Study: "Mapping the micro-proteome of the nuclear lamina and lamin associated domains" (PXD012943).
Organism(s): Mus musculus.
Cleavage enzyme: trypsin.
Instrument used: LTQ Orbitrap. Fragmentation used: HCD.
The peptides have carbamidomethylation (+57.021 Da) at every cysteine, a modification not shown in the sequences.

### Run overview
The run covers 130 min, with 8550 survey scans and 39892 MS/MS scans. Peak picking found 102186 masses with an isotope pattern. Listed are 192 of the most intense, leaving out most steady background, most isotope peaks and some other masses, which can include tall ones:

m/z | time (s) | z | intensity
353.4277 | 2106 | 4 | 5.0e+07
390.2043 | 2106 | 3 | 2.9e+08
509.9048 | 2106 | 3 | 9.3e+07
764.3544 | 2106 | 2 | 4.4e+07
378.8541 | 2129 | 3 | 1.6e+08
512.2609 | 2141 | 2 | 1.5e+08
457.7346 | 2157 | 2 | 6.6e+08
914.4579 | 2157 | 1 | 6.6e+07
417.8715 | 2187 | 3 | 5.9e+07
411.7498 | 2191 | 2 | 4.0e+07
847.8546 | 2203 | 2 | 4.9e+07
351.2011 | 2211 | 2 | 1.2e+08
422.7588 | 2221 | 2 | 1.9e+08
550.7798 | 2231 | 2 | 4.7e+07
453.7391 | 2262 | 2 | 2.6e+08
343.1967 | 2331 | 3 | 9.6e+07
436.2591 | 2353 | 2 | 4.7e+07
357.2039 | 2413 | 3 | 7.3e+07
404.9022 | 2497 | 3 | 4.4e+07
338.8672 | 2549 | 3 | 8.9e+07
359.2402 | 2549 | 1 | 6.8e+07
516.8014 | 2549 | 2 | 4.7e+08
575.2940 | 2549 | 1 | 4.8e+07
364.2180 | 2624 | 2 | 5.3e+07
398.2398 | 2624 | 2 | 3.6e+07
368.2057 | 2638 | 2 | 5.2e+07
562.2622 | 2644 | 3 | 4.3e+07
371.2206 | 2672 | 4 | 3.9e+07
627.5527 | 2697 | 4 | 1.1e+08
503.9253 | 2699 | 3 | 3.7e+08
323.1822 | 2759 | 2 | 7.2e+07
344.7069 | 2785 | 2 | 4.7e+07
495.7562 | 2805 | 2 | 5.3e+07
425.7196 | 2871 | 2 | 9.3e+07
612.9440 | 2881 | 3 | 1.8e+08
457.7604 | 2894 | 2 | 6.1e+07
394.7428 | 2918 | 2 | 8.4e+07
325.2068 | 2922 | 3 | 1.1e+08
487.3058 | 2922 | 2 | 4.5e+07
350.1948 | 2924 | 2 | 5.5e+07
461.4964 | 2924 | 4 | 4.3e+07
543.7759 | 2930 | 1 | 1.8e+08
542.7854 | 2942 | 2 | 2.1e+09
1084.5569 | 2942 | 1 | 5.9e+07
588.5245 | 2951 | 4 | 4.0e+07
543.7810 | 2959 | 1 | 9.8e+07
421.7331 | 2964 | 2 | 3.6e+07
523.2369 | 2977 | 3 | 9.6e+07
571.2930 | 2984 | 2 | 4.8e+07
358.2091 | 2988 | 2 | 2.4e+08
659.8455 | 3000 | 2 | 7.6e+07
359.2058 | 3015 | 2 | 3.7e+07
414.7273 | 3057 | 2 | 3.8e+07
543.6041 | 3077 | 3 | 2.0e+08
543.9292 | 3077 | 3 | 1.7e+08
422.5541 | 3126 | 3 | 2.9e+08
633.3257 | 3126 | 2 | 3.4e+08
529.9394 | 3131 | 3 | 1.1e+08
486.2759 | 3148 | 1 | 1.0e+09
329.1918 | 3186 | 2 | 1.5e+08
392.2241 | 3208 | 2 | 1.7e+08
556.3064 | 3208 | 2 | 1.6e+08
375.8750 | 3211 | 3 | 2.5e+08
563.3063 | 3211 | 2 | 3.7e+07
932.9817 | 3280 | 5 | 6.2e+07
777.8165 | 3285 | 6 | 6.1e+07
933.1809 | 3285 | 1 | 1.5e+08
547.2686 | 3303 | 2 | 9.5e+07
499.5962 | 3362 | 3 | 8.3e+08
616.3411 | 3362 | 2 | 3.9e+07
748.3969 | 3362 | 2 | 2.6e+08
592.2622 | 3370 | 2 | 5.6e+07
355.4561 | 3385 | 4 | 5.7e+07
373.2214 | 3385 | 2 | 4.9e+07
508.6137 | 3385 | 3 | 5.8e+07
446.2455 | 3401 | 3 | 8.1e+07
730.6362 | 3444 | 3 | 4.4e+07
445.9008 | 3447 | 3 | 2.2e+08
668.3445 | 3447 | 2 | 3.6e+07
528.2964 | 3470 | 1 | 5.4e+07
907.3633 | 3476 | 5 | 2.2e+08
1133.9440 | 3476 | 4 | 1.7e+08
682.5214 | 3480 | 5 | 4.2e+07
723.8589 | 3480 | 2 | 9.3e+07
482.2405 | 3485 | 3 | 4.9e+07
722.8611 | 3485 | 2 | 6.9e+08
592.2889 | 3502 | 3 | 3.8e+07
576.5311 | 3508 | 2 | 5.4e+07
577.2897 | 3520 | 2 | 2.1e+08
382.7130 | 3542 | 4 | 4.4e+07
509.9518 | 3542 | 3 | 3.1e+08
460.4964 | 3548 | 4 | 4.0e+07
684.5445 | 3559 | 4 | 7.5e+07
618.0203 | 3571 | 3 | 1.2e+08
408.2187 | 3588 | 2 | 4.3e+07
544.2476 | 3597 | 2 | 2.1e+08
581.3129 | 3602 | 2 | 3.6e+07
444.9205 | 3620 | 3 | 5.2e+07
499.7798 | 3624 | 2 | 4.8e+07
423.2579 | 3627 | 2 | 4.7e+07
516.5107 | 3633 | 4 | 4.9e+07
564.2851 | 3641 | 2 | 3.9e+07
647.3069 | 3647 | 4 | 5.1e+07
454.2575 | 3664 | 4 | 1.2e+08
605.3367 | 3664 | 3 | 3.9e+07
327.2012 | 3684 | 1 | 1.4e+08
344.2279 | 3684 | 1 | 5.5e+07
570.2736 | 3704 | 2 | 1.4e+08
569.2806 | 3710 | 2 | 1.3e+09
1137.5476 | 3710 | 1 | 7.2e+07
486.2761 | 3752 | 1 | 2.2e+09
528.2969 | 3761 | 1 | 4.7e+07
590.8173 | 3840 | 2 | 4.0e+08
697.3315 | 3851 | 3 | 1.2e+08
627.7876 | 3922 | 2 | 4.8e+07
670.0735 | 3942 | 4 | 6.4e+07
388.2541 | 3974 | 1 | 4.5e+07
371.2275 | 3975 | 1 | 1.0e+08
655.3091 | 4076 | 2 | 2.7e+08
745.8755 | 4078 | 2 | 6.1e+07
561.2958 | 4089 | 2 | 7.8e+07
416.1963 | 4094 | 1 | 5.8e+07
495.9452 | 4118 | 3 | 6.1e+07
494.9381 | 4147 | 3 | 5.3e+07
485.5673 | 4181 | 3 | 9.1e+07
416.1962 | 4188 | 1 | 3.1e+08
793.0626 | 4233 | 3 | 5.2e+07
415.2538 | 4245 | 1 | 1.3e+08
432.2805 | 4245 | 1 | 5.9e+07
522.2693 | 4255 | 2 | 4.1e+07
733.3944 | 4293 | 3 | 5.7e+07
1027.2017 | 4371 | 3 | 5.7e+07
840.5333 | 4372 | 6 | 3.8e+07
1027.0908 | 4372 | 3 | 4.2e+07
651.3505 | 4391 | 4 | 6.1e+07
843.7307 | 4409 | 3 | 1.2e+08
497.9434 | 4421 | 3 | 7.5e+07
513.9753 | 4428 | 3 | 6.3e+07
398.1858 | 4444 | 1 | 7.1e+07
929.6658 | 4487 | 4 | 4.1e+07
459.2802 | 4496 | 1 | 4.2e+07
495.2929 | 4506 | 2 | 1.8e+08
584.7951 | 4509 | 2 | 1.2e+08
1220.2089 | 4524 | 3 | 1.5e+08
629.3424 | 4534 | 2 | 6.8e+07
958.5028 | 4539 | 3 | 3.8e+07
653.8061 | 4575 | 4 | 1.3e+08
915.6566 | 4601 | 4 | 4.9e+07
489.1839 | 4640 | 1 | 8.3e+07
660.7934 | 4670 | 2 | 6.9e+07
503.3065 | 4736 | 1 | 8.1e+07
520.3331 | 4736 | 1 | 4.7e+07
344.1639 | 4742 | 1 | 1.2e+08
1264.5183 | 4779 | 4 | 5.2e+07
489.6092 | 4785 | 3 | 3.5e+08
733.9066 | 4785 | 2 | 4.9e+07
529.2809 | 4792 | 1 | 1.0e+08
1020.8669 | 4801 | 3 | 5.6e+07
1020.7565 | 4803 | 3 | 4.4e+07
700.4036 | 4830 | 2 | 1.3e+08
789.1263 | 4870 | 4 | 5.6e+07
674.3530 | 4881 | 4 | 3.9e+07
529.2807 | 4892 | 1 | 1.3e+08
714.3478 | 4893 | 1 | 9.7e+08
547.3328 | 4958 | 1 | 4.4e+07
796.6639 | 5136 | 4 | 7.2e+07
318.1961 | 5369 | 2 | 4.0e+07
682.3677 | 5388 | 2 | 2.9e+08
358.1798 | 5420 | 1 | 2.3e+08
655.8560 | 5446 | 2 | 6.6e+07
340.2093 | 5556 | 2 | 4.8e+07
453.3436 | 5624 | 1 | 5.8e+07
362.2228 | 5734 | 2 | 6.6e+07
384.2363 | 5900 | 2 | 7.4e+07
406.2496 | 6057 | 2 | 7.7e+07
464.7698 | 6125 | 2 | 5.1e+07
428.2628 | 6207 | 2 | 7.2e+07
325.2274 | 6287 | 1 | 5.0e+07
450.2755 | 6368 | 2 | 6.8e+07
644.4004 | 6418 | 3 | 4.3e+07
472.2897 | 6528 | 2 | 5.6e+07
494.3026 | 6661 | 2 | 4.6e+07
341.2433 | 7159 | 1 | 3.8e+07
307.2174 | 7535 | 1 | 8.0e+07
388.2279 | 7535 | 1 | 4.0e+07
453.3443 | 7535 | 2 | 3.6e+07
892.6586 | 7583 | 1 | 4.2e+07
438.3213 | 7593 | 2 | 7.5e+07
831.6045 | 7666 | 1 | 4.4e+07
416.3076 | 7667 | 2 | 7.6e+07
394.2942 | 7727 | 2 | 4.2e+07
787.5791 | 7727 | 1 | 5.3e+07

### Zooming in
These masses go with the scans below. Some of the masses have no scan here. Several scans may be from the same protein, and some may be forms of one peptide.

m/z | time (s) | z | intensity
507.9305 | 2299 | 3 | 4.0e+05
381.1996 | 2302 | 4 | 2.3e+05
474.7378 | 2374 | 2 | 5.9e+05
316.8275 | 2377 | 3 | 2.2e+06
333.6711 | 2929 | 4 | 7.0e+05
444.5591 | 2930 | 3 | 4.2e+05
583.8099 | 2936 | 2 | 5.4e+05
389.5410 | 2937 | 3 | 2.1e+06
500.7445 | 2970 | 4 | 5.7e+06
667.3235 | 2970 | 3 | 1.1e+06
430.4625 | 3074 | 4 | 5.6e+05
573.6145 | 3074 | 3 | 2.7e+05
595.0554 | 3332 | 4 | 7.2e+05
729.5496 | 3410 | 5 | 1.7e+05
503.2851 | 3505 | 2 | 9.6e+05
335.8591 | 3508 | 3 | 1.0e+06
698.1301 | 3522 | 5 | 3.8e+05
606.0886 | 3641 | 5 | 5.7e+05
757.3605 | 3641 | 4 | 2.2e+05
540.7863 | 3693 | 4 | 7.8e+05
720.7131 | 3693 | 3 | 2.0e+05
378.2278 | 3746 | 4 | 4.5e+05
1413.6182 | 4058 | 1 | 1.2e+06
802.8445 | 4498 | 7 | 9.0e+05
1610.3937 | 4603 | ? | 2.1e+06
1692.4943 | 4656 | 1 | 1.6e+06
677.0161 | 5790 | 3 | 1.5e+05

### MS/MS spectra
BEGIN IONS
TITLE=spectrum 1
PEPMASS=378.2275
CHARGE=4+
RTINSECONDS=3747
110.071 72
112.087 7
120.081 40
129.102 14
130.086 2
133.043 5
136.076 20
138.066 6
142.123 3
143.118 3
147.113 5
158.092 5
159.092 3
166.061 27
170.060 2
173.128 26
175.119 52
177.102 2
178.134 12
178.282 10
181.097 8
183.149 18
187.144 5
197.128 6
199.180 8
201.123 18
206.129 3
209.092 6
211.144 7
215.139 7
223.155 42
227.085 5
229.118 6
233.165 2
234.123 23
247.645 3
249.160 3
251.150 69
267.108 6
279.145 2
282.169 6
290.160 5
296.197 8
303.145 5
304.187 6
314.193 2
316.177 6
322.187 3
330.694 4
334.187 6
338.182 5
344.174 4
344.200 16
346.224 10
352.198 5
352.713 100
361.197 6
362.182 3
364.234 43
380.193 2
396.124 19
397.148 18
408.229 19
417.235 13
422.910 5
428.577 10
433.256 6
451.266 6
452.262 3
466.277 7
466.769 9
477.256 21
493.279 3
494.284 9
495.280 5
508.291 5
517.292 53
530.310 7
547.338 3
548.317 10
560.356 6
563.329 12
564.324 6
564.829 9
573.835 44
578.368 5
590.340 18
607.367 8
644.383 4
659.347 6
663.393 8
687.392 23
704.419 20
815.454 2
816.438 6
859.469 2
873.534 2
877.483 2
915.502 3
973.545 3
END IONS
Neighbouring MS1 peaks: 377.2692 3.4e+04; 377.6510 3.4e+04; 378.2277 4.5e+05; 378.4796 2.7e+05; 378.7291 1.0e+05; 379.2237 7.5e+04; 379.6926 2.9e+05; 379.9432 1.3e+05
Candidate peptides:
- LIHITVEPLYRR (almost certain, 99%)
Identified fragments: 110.071: H immonium, 112.087: R-17 immonium, 136.076: Y immonium, 158.092: y1-17, 173.128: int. TV-28, 175.119: y1, 183.149: int. PL-28, 187.144: int. IT-28, 197.128: int. IT-18, 199.180: a2, 201.123: int. TV, 211.144: int. PL, 215.139: int. IT, 223.155: int. IH-28, 229.118: int. VE, 247.645: y3^2, 251.150: int. IH, 304.187: y4^2, 314.193: y2-17, 334.187: int. HIT-18, 344.200: y5-17^2, 346.224: b3-18, 352.198: int. HIT, 352.713: y5^2, 364.234: b3, 408.229: y6-18^2, 417.235: y6^2, 428.577: y10^3, 433.256: int. LYR, 451.266: int. HITV, 466.277: y11^3, 466.769: y7^2, 477.256: y3-17, 494.284: y3, 508.291: y8-18^2, 517.292: y8^2, 530.310: int. PLYR, 560.356: b5-18, 564.829: y9-18^2, 573.835: y9^2, 578.368: b5, 590.340: b10^2, 607.367: y4, 687.392: y5-17, 704.419: y5, 815.454: y6-18, 816.438: y6-17, 915.502: y7-17

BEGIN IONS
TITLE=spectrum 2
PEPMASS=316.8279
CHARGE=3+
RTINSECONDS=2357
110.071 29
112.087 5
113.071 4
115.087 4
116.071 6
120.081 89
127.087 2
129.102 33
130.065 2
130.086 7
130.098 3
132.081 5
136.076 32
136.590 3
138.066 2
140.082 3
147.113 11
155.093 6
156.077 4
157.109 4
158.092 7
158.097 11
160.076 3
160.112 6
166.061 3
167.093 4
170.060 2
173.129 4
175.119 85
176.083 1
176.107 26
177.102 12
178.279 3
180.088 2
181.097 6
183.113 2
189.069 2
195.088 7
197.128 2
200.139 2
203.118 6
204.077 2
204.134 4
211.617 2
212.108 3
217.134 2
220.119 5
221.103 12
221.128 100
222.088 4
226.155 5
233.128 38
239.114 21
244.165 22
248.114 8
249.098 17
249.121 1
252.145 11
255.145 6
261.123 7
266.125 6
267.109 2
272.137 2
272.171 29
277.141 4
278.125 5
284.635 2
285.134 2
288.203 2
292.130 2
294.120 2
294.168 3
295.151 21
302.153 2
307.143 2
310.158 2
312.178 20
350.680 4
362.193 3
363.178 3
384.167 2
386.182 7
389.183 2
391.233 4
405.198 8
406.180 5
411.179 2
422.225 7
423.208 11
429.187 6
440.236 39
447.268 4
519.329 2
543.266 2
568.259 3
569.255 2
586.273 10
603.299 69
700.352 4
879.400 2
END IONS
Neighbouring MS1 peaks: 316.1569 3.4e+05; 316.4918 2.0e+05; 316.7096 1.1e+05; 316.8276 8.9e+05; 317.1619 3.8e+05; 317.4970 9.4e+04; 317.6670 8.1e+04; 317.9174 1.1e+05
Candidate peptides:
- TFPYQHR (almost certain, 99%)
Identified fragments: 110.071: H immonium, 112.087: R-17 immonium, 120.081: F immonium, 136.076: Y immonium, 157.109: y1-18, 158.092: y1-17, 175.119: y1, 212.108: y3-17^2, 221.128: a2, 233.128: int. PY-28, 249.121: b2, 261.123: int. PY, 266.125: int. QH, 292.130: int. YQ, 294.168: y2-18, 295.151: y2-17, 302.153: y4^2, 312.178: y2, 350.680: y5^2, 389.183: int. PYQ, 422.225: y3-18, 423.208: y3-17, 429.187: int. YQH, 440.236: y3, 586.273: y4-17, 603.299: y4, 700.352: y5

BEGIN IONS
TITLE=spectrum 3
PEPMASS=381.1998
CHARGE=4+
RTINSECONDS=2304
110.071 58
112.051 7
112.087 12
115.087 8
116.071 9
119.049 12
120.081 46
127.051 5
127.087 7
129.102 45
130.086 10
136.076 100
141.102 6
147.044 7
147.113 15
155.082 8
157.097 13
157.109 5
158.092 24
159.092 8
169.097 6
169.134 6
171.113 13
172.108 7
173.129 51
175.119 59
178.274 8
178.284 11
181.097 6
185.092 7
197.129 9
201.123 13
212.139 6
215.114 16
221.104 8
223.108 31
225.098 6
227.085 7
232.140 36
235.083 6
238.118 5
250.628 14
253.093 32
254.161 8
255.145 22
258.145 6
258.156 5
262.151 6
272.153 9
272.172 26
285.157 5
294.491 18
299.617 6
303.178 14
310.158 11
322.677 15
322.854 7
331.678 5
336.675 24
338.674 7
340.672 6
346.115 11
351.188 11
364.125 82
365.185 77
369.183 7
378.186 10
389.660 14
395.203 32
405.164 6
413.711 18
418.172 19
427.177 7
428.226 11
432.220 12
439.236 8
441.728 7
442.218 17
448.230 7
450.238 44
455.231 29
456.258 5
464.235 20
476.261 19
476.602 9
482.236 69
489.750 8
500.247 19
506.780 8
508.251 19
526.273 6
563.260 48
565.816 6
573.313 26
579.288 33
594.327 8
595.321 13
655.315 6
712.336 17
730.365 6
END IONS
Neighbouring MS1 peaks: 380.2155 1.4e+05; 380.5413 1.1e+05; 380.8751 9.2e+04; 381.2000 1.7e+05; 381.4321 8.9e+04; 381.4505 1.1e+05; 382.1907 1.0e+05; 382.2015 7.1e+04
Candidate peptides:
- RRTEEGPTLSYGR (almost certain, 99%)
Identified fragments: 112.087: R-17 immonium, 136.076: Y immonium, 157.109: b2^2, 158.092: y1-17, 175.119: y1, 215.114: y2-17, 232.140: y2, 272.153: b4^2, 336.675: b5^2, 365.185: b6^2, 395.203: y3, 413.711: b7^2, 455.231: b8-18^2, 464.235: b8^2, 482.236: y4, 526.273: b4-17, 595.321: y5, 655.315: b5-17, 712.336: b6-17

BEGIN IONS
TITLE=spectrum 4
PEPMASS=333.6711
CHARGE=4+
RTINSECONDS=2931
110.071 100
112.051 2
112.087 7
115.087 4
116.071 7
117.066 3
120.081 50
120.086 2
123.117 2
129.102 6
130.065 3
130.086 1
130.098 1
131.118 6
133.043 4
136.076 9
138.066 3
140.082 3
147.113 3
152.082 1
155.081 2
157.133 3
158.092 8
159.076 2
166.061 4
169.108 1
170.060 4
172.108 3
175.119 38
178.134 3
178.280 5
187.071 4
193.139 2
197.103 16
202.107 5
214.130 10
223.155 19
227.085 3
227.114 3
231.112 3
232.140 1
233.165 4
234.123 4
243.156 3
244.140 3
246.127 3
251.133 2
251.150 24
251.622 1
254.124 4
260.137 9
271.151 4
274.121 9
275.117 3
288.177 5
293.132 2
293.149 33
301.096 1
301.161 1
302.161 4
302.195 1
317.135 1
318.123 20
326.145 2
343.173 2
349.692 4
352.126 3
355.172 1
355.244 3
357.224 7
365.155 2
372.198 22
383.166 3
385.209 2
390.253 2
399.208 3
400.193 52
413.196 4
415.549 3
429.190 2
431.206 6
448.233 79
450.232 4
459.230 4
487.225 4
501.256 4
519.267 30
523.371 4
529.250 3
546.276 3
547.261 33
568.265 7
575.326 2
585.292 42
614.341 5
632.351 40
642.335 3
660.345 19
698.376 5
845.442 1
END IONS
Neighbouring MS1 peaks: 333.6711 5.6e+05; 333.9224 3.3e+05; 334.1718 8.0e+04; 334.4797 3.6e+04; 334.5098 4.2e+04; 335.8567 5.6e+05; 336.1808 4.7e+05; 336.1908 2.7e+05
Candidate peptides:
- SGRGEFLHLCR (almost certain, 99%)
Identified fragments: 110.071: H immonium, 112.087: R-17 immonium, 117.066: a2, 120.081: F immonium, 133.043: C(cam) immonium, 158.092: y1-17, 159.076: int. GE-28, 175.119: y1, 187.071: int. GE, 214.130: int. GR, 223.155: int. LH-28, 246.127: int. LC-28, 251.150: int. LH, 271.151: int. GRG, 274.121: int. LC, 293.149: y4^2, 301.161: b3, 318.123: y2-17, 343.173: int. RGE, 349.692: y5^2, 400.193: int. GRGE, 415.549: y10^3, 431.206: y3-17, 448.233: y3, 459.230: a5, 487.225: b5, 568.265: y4-17, 585.292: y4, 698.376: y5, 845.442: y6

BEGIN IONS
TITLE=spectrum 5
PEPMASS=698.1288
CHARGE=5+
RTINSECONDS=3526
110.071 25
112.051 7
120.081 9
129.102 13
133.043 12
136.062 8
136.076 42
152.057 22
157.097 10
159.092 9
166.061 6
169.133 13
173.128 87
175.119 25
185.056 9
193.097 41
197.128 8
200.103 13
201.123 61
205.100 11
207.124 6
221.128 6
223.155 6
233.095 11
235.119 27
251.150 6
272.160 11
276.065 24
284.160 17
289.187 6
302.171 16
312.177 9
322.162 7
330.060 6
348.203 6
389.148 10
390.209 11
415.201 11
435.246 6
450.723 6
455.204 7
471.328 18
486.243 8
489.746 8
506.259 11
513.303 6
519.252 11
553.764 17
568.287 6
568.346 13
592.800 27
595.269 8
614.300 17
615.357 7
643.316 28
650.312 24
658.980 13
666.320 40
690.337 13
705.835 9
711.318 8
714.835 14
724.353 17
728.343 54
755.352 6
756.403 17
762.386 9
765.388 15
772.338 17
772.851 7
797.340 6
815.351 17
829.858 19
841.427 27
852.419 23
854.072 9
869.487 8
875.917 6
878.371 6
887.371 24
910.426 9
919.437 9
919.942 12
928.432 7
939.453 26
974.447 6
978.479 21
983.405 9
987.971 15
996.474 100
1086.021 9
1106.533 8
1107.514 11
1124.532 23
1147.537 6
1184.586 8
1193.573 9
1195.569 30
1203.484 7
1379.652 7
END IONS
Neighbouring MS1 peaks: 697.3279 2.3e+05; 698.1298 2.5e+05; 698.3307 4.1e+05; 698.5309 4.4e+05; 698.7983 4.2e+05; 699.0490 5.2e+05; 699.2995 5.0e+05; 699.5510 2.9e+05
Candidate peptides:
- GYPHLCSICDLPVHSNKEWSQHINGASHSR (almost certain, 99%)
Identified fragments: 110.071: H immonium, 133.043: C(cam) immonium, 136.076: Y immonium, 159.092: W immonium, 175.119: y1, 193.097: a2, 348.203: int. PHL, 389.148: int. ICD, 455.204: b4, 486.243: y4, 489.746: y9^2, 568.287: b5, 595.269: int. PHLCS, 614.300: y6, 658.980: y17^3, 690.337: y12^2, 711.318: y7-17, 724.353: y19^3, 728.343: y7, 797.340: b7-18, 815.351: b7, 841.427: y8, 875.917: y15^2, 910.426: b8-18, 919.437: y16^2, 919.942: y16^2 isotope, 928.432: b8, 978.479: y9, 987.971: y17^2, 1086.021: y19^2, 1106.533: y10, 1147.537: b19^2, 1193.573: y11, 1203.484: b10, 1379.652: y12

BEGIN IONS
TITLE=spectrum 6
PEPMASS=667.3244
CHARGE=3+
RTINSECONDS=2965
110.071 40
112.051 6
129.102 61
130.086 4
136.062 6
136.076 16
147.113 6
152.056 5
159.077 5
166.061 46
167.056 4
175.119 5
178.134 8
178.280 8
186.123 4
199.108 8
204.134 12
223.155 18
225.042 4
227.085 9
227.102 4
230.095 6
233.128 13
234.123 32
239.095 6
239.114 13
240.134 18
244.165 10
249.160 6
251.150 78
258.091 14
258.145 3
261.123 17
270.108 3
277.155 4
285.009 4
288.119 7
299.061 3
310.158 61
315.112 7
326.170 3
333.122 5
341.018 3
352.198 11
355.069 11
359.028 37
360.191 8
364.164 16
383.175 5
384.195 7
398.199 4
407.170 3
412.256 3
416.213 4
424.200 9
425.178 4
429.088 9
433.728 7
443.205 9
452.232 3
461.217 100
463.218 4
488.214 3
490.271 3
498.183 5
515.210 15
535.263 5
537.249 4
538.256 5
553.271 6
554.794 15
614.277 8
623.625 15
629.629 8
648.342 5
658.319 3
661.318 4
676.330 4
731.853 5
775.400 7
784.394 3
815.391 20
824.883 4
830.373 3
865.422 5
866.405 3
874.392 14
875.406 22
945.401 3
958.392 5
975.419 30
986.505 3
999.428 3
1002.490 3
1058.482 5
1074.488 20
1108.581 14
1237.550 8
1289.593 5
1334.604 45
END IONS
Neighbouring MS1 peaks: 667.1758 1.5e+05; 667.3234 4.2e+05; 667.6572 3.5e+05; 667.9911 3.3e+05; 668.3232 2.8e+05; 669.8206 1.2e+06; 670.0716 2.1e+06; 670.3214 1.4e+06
Candidate peptides:
- IHTGEKPYVCK(bio)PCGK (highly likely, 90%)
Identified fragments: 110.071: H immonium, 129.102: y1-18, 130.086: y1-17, 136.076: Y immonium, 147.113: y1, 159.077: int. TG, 186.123: y2-18, 204.134: y2, 223.155: a2, 230.095: int. PC-28, 233.128: int. PY-28, 239.114: int. HT, 240.134: int. EK-18, 251.150: b2, 258.091: int. PC, 258.145: int. EK, 261.123: int. PY, 270.108: int. TGE-18, 288.119: int. TGE, 315.112: int. PCG, 352.198: b3, 360.191: int. PYV, 364.164: y3, 416.213: int. TGEK, 425.178: int. HTGE, 443.205: y4-18, 452.232: int. K(bio)P, 461.217: y4, 488.214: y6^2, 515.210: int. CK(bio), 538.256: b5, 614.277: int. VCK(bio), 629.629: y14^3, 648.342: b6-18, 661.318: precursor-18^3, 731.853: y10^2, 815.391: y5, 824.883: y12^2, 866.405: y13-18^2, 874.392: int. PYVCK(bio), 875.406: y13^2, 958.392: y6-17, 975.419: y6, 1074.488: y7, 1237.550: y8, 1334.604: y9

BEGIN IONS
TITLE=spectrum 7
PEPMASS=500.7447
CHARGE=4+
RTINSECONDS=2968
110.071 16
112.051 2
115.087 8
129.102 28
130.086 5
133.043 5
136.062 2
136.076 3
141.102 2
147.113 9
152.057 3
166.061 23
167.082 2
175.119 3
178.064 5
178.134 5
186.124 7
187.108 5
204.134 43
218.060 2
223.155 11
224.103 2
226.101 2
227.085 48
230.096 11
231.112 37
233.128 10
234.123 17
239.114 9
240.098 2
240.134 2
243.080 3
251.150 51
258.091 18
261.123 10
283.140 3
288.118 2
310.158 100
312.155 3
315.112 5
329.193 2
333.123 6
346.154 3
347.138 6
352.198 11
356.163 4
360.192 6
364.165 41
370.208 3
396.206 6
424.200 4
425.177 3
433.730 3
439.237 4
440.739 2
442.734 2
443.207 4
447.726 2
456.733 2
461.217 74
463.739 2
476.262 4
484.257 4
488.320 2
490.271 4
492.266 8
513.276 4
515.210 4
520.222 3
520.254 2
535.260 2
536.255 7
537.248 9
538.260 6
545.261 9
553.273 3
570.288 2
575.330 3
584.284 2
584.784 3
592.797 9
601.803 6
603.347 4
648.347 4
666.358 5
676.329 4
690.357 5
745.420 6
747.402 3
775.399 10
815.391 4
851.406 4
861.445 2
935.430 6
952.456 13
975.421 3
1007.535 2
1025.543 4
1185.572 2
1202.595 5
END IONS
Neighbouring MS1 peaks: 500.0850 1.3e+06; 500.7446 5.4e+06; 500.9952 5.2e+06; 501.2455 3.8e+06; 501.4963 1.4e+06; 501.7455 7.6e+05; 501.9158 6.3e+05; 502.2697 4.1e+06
The same neutral mass as scan 6, at another charge and at about the same time. Recurring here: that scan's b3, b5, y1, y2, y3, y4, y5 and y6.
Candidate peptides:
- IHTGEKPYVCK(bio)PCGK (highly likely, 90%)
Identified fragments: 110.071: H immonium, 129.102: y1-18, 130.086: y1-17, 133.043: C(cam) immonium, 136.076: Y immonium, 147.113: y1, 186.124: y2-18, 187.108: y2-17, 204.134: y2, 218.060: int. CG, 223.155: a2, 230.096: int. PC-28, 231.112: y4^2, 233.128: int. PY-28, 239.114: int. HT, 251.150: b2, 258.091: int. PC, 261.123: int. PY, 288.118: int. TGE, 315.112: int. PCG, 346.154: y3-18, 347.138: y3-17, 352.198: b3, 360.192: int. PYV, 364.165: y3, 425.177: int. HTGE, 443.207: y4-18, 461.217: y4, 463.739: b8^2, 513.276: b9^2, 515.210: int. CK(bio), 520.222: int. PYVC, 520.254: b5-18, 538.260: b5, 584.284: b10-18^2, 584.784: b10-18^2 isotope, 648.347: b6-18, 666.358: b6, 815.391: y5, 935.430: y14-17^2, 975.421: y6, 1007.535: b9-18, 1025.543: b9, 1185.572: b10

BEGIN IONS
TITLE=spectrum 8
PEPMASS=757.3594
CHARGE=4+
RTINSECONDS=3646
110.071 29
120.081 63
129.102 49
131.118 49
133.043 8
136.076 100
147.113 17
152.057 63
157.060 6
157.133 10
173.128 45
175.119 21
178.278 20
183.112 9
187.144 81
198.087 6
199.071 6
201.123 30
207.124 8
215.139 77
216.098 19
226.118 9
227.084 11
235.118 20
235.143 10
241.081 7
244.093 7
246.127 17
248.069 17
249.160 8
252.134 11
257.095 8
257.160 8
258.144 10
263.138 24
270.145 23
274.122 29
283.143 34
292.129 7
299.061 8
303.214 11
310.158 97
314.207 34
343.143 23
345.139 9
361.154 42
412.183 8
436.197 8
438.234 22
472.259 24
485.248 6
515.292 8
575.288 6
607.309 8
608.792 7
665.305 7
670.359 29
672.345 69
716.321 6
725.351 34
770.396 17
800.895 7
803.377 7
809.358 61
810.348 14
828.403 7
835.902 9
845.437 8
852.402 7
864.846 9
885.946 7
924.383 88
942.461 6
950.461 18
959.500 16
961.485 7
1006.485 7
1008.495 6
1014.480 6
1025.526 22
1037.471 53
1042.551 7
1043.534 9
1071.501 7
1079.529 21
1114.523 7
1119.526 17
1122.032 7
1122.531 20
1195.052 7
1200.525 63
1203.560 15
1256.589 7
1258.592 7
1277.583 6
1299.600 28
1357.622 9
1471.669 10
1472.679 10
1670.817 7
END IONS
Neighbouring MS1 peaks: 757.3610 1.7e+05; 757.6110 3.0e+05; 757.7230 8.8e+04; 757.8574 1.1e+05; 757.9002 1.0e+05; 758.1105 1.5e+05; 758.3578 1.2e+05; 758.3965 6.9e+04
Candidate peptides:
- LCSLFYTNEEVAKNTHCSSLPHYQK (almost certain, 99%)
Identified fragments: 110.071: H immonium, 120.081: F immonium, 129.102: y1-18, 133.043: C(cam) immonium, 136.076: Y immonium, 147.113: y1, 246.127: a2, 257.160: y2-18, 258.144: y2-17, 274.122: b2, 343.143: b3-18, 345.139: int. TNE, 361.154: b3, 412.183: int. FYT, 438.234: y3, 575.288: y4, 672.345: y5, 835.902: y14^2, 942.461: y8-17, 959.500: y8, 1014.480: y17^2, 1071.501: y18^2, 1119.526: y9, 1122.032: y19^2, 1195.052: y20-17^2, 1203.560: y20^2, 1256.589: y10, 1357.622: y11, 1471.669: y12, 1472.679: y12 isotope, 1670.817: y14

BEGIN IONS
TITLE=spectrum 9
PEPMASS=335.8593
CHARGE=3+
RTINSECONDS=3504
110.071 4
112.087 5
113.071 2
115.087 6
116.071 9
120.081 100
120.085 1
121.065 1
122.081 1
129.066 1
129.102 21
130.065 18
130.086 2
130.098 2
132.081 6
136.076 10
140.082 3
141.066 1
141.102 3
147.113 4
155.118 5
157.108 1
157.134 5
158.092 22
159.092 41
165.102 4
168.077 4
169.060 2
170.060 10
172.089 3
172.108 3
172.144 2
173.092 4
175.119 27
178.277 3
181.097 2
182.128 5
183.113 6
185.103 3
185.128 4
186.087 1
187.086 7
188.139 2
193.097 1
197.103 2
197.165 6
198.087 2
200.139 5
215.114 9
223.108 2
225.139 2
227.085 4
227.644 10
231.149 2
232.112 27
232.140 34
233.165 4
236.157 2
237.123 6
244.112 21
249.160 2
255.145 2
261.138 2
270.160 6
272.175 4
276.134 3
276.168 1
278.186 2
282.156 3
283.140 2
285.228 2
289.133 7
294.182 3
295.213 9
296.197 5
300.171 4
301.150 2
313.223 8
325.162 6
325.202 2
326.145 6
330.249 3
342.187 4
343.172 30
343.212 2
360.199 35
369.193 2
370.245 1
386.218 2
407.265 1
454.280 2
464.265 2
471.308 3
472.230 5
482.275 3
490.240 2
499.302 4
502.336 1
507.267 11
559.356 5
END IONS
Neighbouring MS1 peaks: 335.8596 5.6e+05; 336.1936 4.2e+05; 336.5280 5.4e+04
Candidate peptides:
- KALWFQGR (almost certain, 99%)
Identified fragments: 112.087: R-17 immonium, 120.081: F immonium, 157.108: y1-18, 157.134: int. AL-28, 158.092: y1-17, 159.092: W immonium, 172.089: y3-17^2, 172.144: a2, 175.119: y1, 182.128: b2-18, 183.113: b2-17, 185.128: int. AL, 186.087: int. QG, 200.139: b2, 215.114: y2-17, 232.140: y2, 272.175: int. LW-28, 276.134: int. FQ, 285.228: a3, 295.213: b3-18, 296.197: b3-17, 300.171: int. LW, 313.223: b3, 342.187: y3-18, 343.172: y3-17, 360.199: y3, 471.308: a4, 482.275: b4-17, 490.240: y4-17, 499.302: b4, 507.267: y4

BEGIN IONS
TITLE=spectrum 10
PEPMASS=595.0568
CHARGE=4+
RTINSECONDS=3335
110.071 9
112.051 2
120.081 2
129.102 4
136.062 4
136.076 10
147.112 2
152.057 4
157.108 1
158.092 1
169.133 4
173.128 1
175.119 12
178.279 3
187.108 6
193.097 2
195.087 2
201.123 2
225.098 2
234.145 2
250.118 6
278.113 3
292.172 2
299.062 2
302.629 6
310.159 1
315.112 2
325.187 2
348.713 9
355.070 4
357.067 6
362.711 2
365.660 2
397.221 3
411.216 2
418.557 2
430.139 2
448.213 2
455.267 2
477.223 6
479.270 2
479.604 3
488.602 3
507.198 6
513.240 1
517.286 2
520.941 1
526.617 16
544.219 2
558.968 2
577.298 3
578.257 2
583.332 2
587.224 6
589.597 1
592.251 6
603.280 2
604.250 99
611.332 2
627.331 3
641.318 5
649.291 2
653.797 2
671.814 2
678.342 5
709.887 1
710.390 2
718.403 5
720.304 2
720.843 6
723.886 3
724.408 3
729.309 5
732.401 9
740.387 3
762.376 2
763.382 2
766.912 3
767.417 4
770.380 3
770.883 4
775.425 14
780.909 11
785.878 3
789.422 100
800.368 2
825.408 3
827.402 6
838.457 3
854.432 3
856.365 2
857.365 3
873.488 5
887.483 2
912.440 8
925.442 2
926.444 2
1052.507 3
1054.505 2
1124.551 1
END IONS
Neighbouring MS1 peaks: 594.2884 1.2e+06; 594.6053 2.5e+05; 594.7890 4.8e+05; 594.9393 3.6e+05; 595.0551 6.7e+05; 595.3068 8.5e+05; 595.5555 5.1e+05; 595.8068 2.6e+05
Candidate peptides:
- RKYYLNVCRPLNPVPGCDR (almost certain, 99%)
Identified fragments: 136.076: Y immonium, 157.108: y1-18, 158.092: y1-17, 175.119: y1, 302.629: y5^2, 315.112: int. PGC, 325.187: int. PLN, 362.711: b5^2, 411.216: b6-17^2, 418.557: b9^3, 430.139: int. PGCD, 488.602: b11^3, 507.198: y4, 526.617: b12^3, 558.968: b13^3, 583.332: a4, 587.224: y5-17, 604.250: y5, 611.332: b4, 627.331: b9^2, 720.843: y12^2, 723.886: b11-17^2, 724.408: b5, 732.401: b11^2, 770.380: y13^2, 770.883: y13^2 isotope, 780.909: b12-17^2, 789.422: b12^2, 800.368: y7, 827.402: y14^2, 838.457: b6, 887.483: b14^2, 1124.551: y10

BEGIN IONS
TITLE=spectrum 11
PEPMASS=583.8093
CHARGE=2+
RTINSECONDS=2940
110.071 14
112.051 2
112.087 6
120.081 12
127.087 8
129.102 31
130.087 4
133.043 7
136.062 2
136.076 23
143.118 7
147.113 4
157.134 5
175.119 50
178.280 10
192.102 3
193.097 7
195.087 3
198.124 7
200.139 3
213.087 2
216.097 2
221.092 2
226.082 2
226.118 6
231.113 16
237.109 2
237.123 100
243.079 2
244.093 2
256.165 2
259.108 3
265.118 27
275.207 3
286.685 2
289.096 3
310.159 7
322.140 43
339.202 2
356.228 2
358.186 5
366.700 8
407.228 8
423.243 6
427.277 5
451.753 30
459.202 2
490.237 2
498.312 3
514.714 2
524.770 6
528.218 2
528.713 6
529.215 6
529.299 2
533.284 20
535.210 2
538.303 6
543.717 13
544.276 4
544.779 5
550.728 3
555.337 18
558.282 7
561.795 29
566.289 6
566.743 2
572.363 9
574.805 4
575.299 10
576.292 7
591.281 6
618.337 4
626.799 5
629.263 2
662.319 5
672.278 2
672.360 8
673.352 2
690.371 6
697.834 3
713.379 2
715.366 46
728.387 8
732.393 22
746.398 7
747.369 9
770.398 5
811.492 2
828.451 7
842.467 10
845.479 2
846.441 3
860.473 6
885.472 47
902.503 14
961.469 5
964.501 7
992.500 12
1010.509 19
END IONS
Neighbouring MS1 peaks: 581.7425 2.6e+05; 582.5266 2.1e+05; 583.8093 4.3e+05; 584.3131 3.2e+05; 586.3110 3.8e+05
Candidate peptides:
- TYGICGAIRR (almost certain, 99%)
Identified fragments: 112.087: R-17 immonium, 133.043: C(cam) immonium, 136.076: Y immonium, 175.119: y1, 193.097: int. YG-28, 221.092: int. YG, 237.123: a2, 265.118: b2, 286.685: y5^2, 289.096: int. CGA, 322.140: b3, 358.186: y6-17^2, 366.700: y6^2, 423.243: y7^2, 427.277: y3-17, 451.753: y8^2, 498.312: y4-17, 524.770: y9-17^2, 533.284: y9^2, 555.337: y5-17, 572.363: y5, 574.805: precursor-18^2, 575.299: precursor-17^2, 715.366: y6-17, 732.393: y6, 828.451: y7-17, 845.479: y7, 885.472: y8-17, 902.503: y8, 964.501: a9, 992.500: b9

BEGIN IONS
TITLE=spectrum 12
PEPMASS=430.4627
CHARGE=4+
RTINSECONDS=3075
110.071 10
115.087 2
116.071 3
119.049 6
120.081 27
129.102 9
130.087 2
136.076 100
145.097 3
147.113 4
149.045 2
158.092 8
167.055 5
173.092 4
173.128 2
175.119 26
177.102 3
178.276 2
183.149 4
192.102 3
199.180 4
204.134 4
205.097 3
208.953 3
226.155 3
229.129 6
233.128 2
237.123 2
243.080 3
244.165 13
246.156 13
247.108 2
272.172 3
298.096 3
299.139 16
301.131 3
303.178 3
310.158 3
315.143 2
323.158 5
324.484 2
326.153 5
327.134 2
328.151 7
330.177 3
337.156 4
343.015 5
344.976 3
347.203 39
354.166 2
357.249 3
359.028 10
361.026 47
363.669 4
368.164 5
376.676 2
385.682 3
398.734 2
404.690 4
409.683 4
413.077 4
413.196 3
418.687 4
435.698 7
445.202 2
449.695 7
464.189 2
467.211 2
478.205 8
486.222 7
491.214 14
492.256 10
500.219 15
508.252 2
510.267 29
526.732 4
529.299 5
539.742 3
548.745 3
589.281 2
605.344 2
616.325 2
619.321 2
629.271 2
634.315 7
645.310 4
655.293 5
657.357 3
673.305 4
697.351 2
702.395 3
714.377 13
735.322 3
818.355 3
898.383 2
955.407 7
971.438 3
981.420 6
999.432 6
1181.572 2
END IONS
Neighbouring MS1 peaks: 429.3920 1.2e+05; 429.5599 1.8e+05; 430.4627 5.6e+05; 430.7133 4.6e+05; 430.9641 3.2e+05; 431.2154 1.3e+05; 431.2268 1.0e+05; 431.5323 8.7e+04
Candidate peptides:
- YYHDRYTPLYTAR (almost certain, 99%)
Identified fragments: 110.071: H immonium, 136.076: Y immonium, 145.097: int. TA-28, 158.092: y1-17, 173.092: int. TA, 175.119: y1, 229.129: y2-17, 246.156: y2, 299.139: a2, 301.131: int. YH, 327.134: b2, 330.177: y3-17, 347.203: y3, 368.164: b5^2, 449.695: b6^2, 464.189: b3, 491.214: b7-18^2, 492.256: y4-18, 500.219: b7^2, 510.267: y4, 539.742: b8-18^2, 548.745: b8^2, 605.344: y5-18, 619.321: y10-18^2, 702.395: y6-18, 735.322: b5, 898.383: b6, 971.438: a7, 981.420: b7-18, 999.432: b7

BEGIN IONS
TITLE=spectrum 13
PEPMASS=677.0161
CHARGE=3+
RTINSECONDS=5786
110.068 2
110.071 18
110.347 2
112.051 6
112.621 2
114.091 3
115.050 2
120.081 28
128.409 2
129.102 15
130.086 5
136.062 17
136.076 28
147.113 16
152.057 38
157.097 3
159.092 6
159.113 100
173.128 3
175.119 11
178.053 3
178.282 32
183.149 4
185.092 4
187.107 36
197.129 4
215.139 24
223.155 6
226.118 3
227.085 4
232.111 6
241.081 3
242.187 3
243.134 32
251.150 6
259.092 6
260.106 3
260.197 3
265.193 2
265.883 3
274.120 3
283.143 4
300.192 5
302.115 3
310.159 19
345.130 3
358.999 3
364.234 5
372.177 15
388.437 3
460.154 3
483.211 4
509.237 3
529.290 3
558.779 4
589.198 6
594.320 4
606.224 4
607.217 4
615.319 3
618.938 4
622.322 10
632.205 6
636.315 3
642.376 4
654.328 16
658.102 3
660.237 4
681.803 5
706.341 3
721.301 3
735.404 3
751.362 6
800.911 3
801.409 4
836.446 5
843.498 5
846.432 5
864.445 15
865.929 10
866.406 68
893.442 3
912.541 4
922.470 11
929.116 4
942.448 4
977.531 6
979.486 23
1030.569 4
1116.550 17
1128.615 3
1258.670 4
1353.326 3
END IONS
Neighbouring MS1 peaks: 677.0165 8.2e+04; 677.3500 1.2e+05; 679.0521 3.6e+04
Candidate peptides:
- SVIELEELHLPDSCFLK (almost certain, 99%)
Identified fragments: 110.071: H immonium, 120.081: F immonium, 129.102: y1-18, 130.086: y1-17, 147.113: y1, 159.113: a2, 187.107: b2, 215.139: int. IE-28, 223.155: int. LH-28, 241.081: int. EE-18, 242.187: y2-18, 243.134: int. IE, 251.150: int. LH, 259.092: int. EE, 260.197: y2, 300.192: b3, 364.234: int. LHL, 372.177: int. ELE, 509.237: int. EELH, 558.779: y9^2, 607.217: int. PDSCF, 615.319: y10^2, 636.315: y5-18, 654.328: y5, 800.911: y13^2, 801.409: y13^2 isotope, 866.406: y7, 979.486: y8, 1116.550: y9

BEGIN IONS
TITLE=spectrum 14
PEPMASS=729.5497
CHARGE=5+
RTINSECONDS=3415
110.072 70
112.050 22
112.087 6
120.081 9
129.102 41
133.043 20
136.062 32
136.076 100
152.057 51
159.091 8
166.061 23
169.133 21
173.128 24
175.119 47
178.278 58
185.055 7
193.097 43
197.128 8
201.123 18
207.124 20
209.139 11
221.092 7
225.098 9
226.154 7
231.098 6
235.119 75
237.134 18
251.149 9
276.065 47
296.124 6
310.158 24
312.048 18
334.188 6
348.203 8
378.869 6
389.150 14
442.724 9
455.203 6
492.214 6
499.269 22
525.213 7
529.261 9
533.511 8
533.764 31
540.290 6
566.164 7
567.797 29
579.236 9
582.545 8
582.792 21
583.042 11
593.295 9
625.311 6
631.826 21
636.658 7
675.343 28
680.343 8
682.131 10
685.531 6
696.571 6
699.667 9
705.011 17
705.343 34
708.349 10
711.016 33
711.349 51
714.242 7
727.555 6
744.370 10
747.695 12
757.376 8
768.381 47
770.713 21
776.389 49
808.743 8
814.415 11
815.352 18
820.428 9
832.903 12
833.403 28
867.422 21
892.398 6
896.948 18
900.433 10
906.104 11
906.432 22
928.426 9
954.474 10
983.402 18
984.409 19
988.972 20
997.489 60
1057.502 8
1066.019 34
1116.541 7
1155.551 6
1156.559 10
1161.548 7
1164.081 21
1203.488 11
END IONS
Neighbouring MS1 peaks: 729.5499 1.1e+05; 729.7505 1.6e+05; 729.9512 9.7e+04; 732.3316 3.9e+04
Candidate peptides:
- GYPHLCSICDLPVHSNKEWSQHINGASHSRR as its M+1 isotope (almost certain, 99%)
Identified fragments: 110.072: H immonium, 112.087: R-17 immonium, 133.043: C(cam) immonium, 136.076: Y immonium, 159.091: W immonium, 169.133: int. PV-28, 173.128: int. SI-28, 175.119: y1, 193.097: a2, 197.128: int. PV, 201.123: int. SI, 207.124: int. PH-28, 209.139: int. VH-28, 221.092: b2, 225.098: int. HS, 235.119: int. PH, 237.134: int. VH, 251.149: int. HL, 276.065: int. CD, 334.188: int. PVH, 348.203: int. PHL, 378.869: y10^3, 389.150: int. ICD, 442.724: y8^2, 455.203: b4, 499.269: y9^2, 567.797: y10^2, 625.311: y5-17, 631.826: y11^2, 675.343: y12^2, 708.349: int. PHLCSI, 711.016: y18^3, 711.349: y18^3 isotope, 768.381: y13^2, 776.389: y20^3, 815.352: b7, 832.903: y14^2, 833.403: y14^2 isotope, 867.422: y8-17, 896.948: y15^2, 900.433: a8, 928.426: b8, 988.972: y17-17^2, 997.489: y17^2, 1057.502: y18-17^2, 1066.019: y18^2, 1164.081: y20^2, 1203.488: b10

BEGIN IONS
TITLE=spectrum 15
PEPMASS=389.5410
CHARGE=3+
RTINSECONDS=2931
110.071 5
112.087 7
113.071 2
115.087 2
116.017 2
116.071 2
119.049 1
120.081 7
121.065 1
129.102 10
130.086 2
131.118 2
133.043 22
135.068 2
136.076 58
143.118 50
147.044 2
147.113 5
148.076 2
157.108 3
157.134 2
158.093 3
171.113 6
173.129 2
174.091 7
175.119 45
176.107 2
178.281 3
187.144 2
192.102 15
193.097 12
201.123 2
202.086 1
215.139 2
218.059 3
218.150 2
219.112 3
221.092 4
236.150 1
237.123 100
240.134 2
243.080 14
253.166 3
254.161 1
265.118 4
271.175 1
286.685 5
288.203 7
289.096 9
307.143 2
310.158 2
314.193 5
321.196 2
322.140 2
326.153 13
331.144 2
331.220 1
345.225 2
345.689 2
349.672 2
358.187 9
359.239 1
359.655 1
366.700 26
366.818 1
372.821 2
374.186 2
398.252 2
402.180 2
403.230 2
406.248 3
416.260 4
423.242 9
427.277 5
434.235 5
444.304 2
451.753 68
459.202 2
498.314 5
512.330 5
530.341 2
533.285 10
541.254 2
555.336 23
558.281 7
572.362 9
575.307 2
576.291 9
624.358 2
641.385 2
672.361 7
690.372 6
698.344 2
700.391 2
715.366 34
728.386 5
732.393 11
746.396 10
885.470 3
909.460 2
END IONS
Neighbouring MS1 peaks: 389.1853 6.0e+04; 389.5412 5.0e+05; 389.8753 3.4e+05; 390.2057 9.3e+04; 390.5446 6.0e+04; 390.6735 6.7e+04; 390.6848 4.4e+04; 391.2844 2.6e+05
Same neutral mass as scan 11, in a different charge state and at about the same time. Recurring here: scan 11's y1, y5, y5^2, y6, y6^2, y7^2, y8^2 and y9^2.
Candidate peptides:
- TYGICGAIRR (almost certain, 99%)
Identified fragments: 112.087: R-17 immonium, 133.043: C(cam) immonium, 136.076: Y immonium, 143.118: int. GI-28, 157.108: y1-18, 158.093: y1-17, 171.113: int. GI, 175.119: y1, 193.097: int. YG-28, 218.059: int. CG, 221.092: int. YG, 237.123: a2, 265.118: b2, 286.685: y5^2, 289.096: int. CGA, 314.193: y2-17, 322.140: b3, 331.144: int. GIC, 331.220: y2, 358.187: y6-17^2, 366.700: y6^2, 398.252: int. GAIR, 402.180: int. ICGA, 423.242: y7^2, 427.277: y3-17, 444.304: y3, 451.753: y8^2, 498.314: y4-17, 533.285: y9^2, 555.336: y5-17, 572.362: y5, 715.366: y6-17, 732.393: y6, 885.470: y8-17

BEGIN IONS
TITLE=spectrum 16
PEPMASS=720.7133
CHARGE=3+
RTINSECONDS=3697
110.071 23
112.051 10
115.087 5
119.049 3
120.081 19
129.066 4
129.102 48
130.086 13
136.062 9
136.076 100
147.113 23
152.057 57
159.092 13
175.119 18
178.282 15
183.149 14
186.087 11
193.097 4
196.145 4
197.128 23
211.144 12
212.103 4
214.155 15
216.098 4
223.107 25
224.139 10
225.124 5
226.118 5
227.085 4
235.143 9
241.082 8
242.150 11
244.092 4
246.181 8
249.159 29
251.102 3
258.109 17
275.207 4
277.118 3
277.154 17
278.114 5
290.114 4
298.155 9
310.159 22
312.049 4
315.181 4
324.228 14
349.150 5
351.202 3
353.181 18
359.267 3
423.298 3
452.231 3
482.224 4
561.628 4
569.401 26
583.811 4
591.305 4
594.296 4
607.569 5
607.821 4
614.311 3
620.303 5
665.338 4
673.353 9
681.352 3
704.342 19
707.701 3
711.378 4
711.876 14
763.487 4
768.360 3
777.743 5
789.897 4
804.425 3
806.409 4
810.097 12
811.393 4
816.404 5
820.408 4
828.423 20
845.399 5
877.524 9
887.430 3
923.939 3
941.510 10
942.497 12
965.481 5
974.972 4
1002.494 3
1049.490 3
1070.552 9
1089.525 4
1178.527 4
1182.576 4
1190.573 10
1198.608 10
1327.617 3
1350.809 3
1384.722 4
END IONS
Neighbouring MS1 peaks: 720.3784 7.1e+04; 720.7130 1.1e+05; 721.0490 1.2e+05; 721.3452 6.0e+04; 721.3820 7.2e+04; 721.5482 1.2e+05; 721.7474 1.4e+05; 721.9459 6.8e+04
Candidate peptides:
- LYGQWKNETYNGHPLLVK (highly likely, 90%)
Identified fragments: 110.071: H immonium, 129.102: y1-18, 130.086: y1-17, 136.076: Y immonium, 147.113: y1, 159.092: W immonium, 246.181: y2, 249.159: a2, 277.154: b2, 324.228: int. PLL, 349.150: int. YGQ, 359.267: y3, 423.298: int. PLLV, 569.401: y5, 763.487: y7, 877.524: y8, 942.497: y16^2, 1384.722: y12

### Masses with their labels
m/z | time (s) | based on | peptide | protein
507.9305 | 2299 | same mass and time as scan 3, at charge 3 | RRTEEGPTLSYGR | Matr3
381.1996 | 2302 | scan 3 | RRTEEGPTLSYGR | Matr3
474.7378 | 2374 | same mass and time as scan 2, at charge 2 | TFPYQHR | Thoc2
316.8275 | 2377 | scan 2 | TFPYQHR | Thoc2
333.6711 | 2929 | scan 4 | SGRGEFLHLCR | Thoc2
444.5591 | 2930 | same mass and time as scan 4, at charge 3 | SGRGEFLHLCR | Thoc2
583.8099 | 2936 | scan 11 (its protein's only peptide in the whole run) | TYGICGAIRR | Rps21 (rests on one peptide)
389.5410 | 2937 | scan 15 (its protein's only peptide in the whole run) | TYGICGAIRR | Rps21 (rests on one peptide)
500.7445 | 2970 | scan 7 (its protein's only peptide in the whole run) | IHTGEKPYVCK(bio)PCGK | Zfp871 (rests on one peptide)
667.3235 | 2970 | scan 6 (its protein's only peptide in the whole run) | IHTGEKPYVCK(bio)PCGK | Zfp871 (rests on one peptide)
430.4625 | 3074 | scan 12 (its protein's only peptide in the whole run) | YYHDRYTPLYTAR | Usp42 (rests on one peptide)
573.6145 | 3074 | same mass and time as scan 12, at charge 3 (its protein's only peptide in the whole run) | YYHDRYTPLYTAR | Usp42 (rests on one peptide)
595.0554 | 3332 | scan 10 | RKYYLNVCRPLNPVPGCDR | Igf2r
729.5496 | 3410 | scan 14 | GYPHLCSICDLPVHSNKEWSQHINGASHSRR as its M+1 isotope | Matr3
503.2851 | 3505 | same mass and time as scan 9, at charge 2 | KALWFQGR | Matr3
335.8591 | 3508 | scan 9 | KALWFQGR | Matr3
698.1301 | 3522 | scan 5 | GYPHLCSICDLPVHSNKEWSQHINGASHSR | Matr3
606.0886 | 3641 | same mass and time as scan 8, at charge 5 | LCSLFYTNEEVAKNTHCSSLPHYQK | Matr3
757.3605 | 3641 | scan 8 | LCSLFYTNEEVAKNTHCSSLPHYQK | Matr3
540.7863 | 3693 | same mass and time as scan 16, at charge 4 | LYGQWKNETYNGHPLLVK | Thoc2
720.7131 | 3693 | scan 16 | LYGQWKNETYNGHPLLVK | Thoc2
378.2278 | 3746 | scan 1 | LIHITVEPLYRR | Thoc2
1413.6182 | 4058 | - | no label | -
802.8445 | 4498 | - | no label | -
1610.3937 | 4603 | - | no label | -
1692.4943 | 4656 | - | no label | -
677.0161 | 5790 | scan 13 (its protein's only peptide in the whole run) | SVIELEELHLPDSCFLK | Cmss1 (rests on one peptide)

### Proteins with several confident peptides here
- Scans 1, 2, 4 and 16: 4 peptides of THO complex subunit 2 (Thoc2, B1AZI6). These scans cover residues 19-29, 386-397, 514-520 and 523-540 of its 1594 residues.
- Scans 3, 5, 8, 9 and 14: 5 peptides of Matrin-3 (Matr3, Q8K310). These scans cover residues 148-160, 288-318, 555-562 and 804-828 of its 846 residues.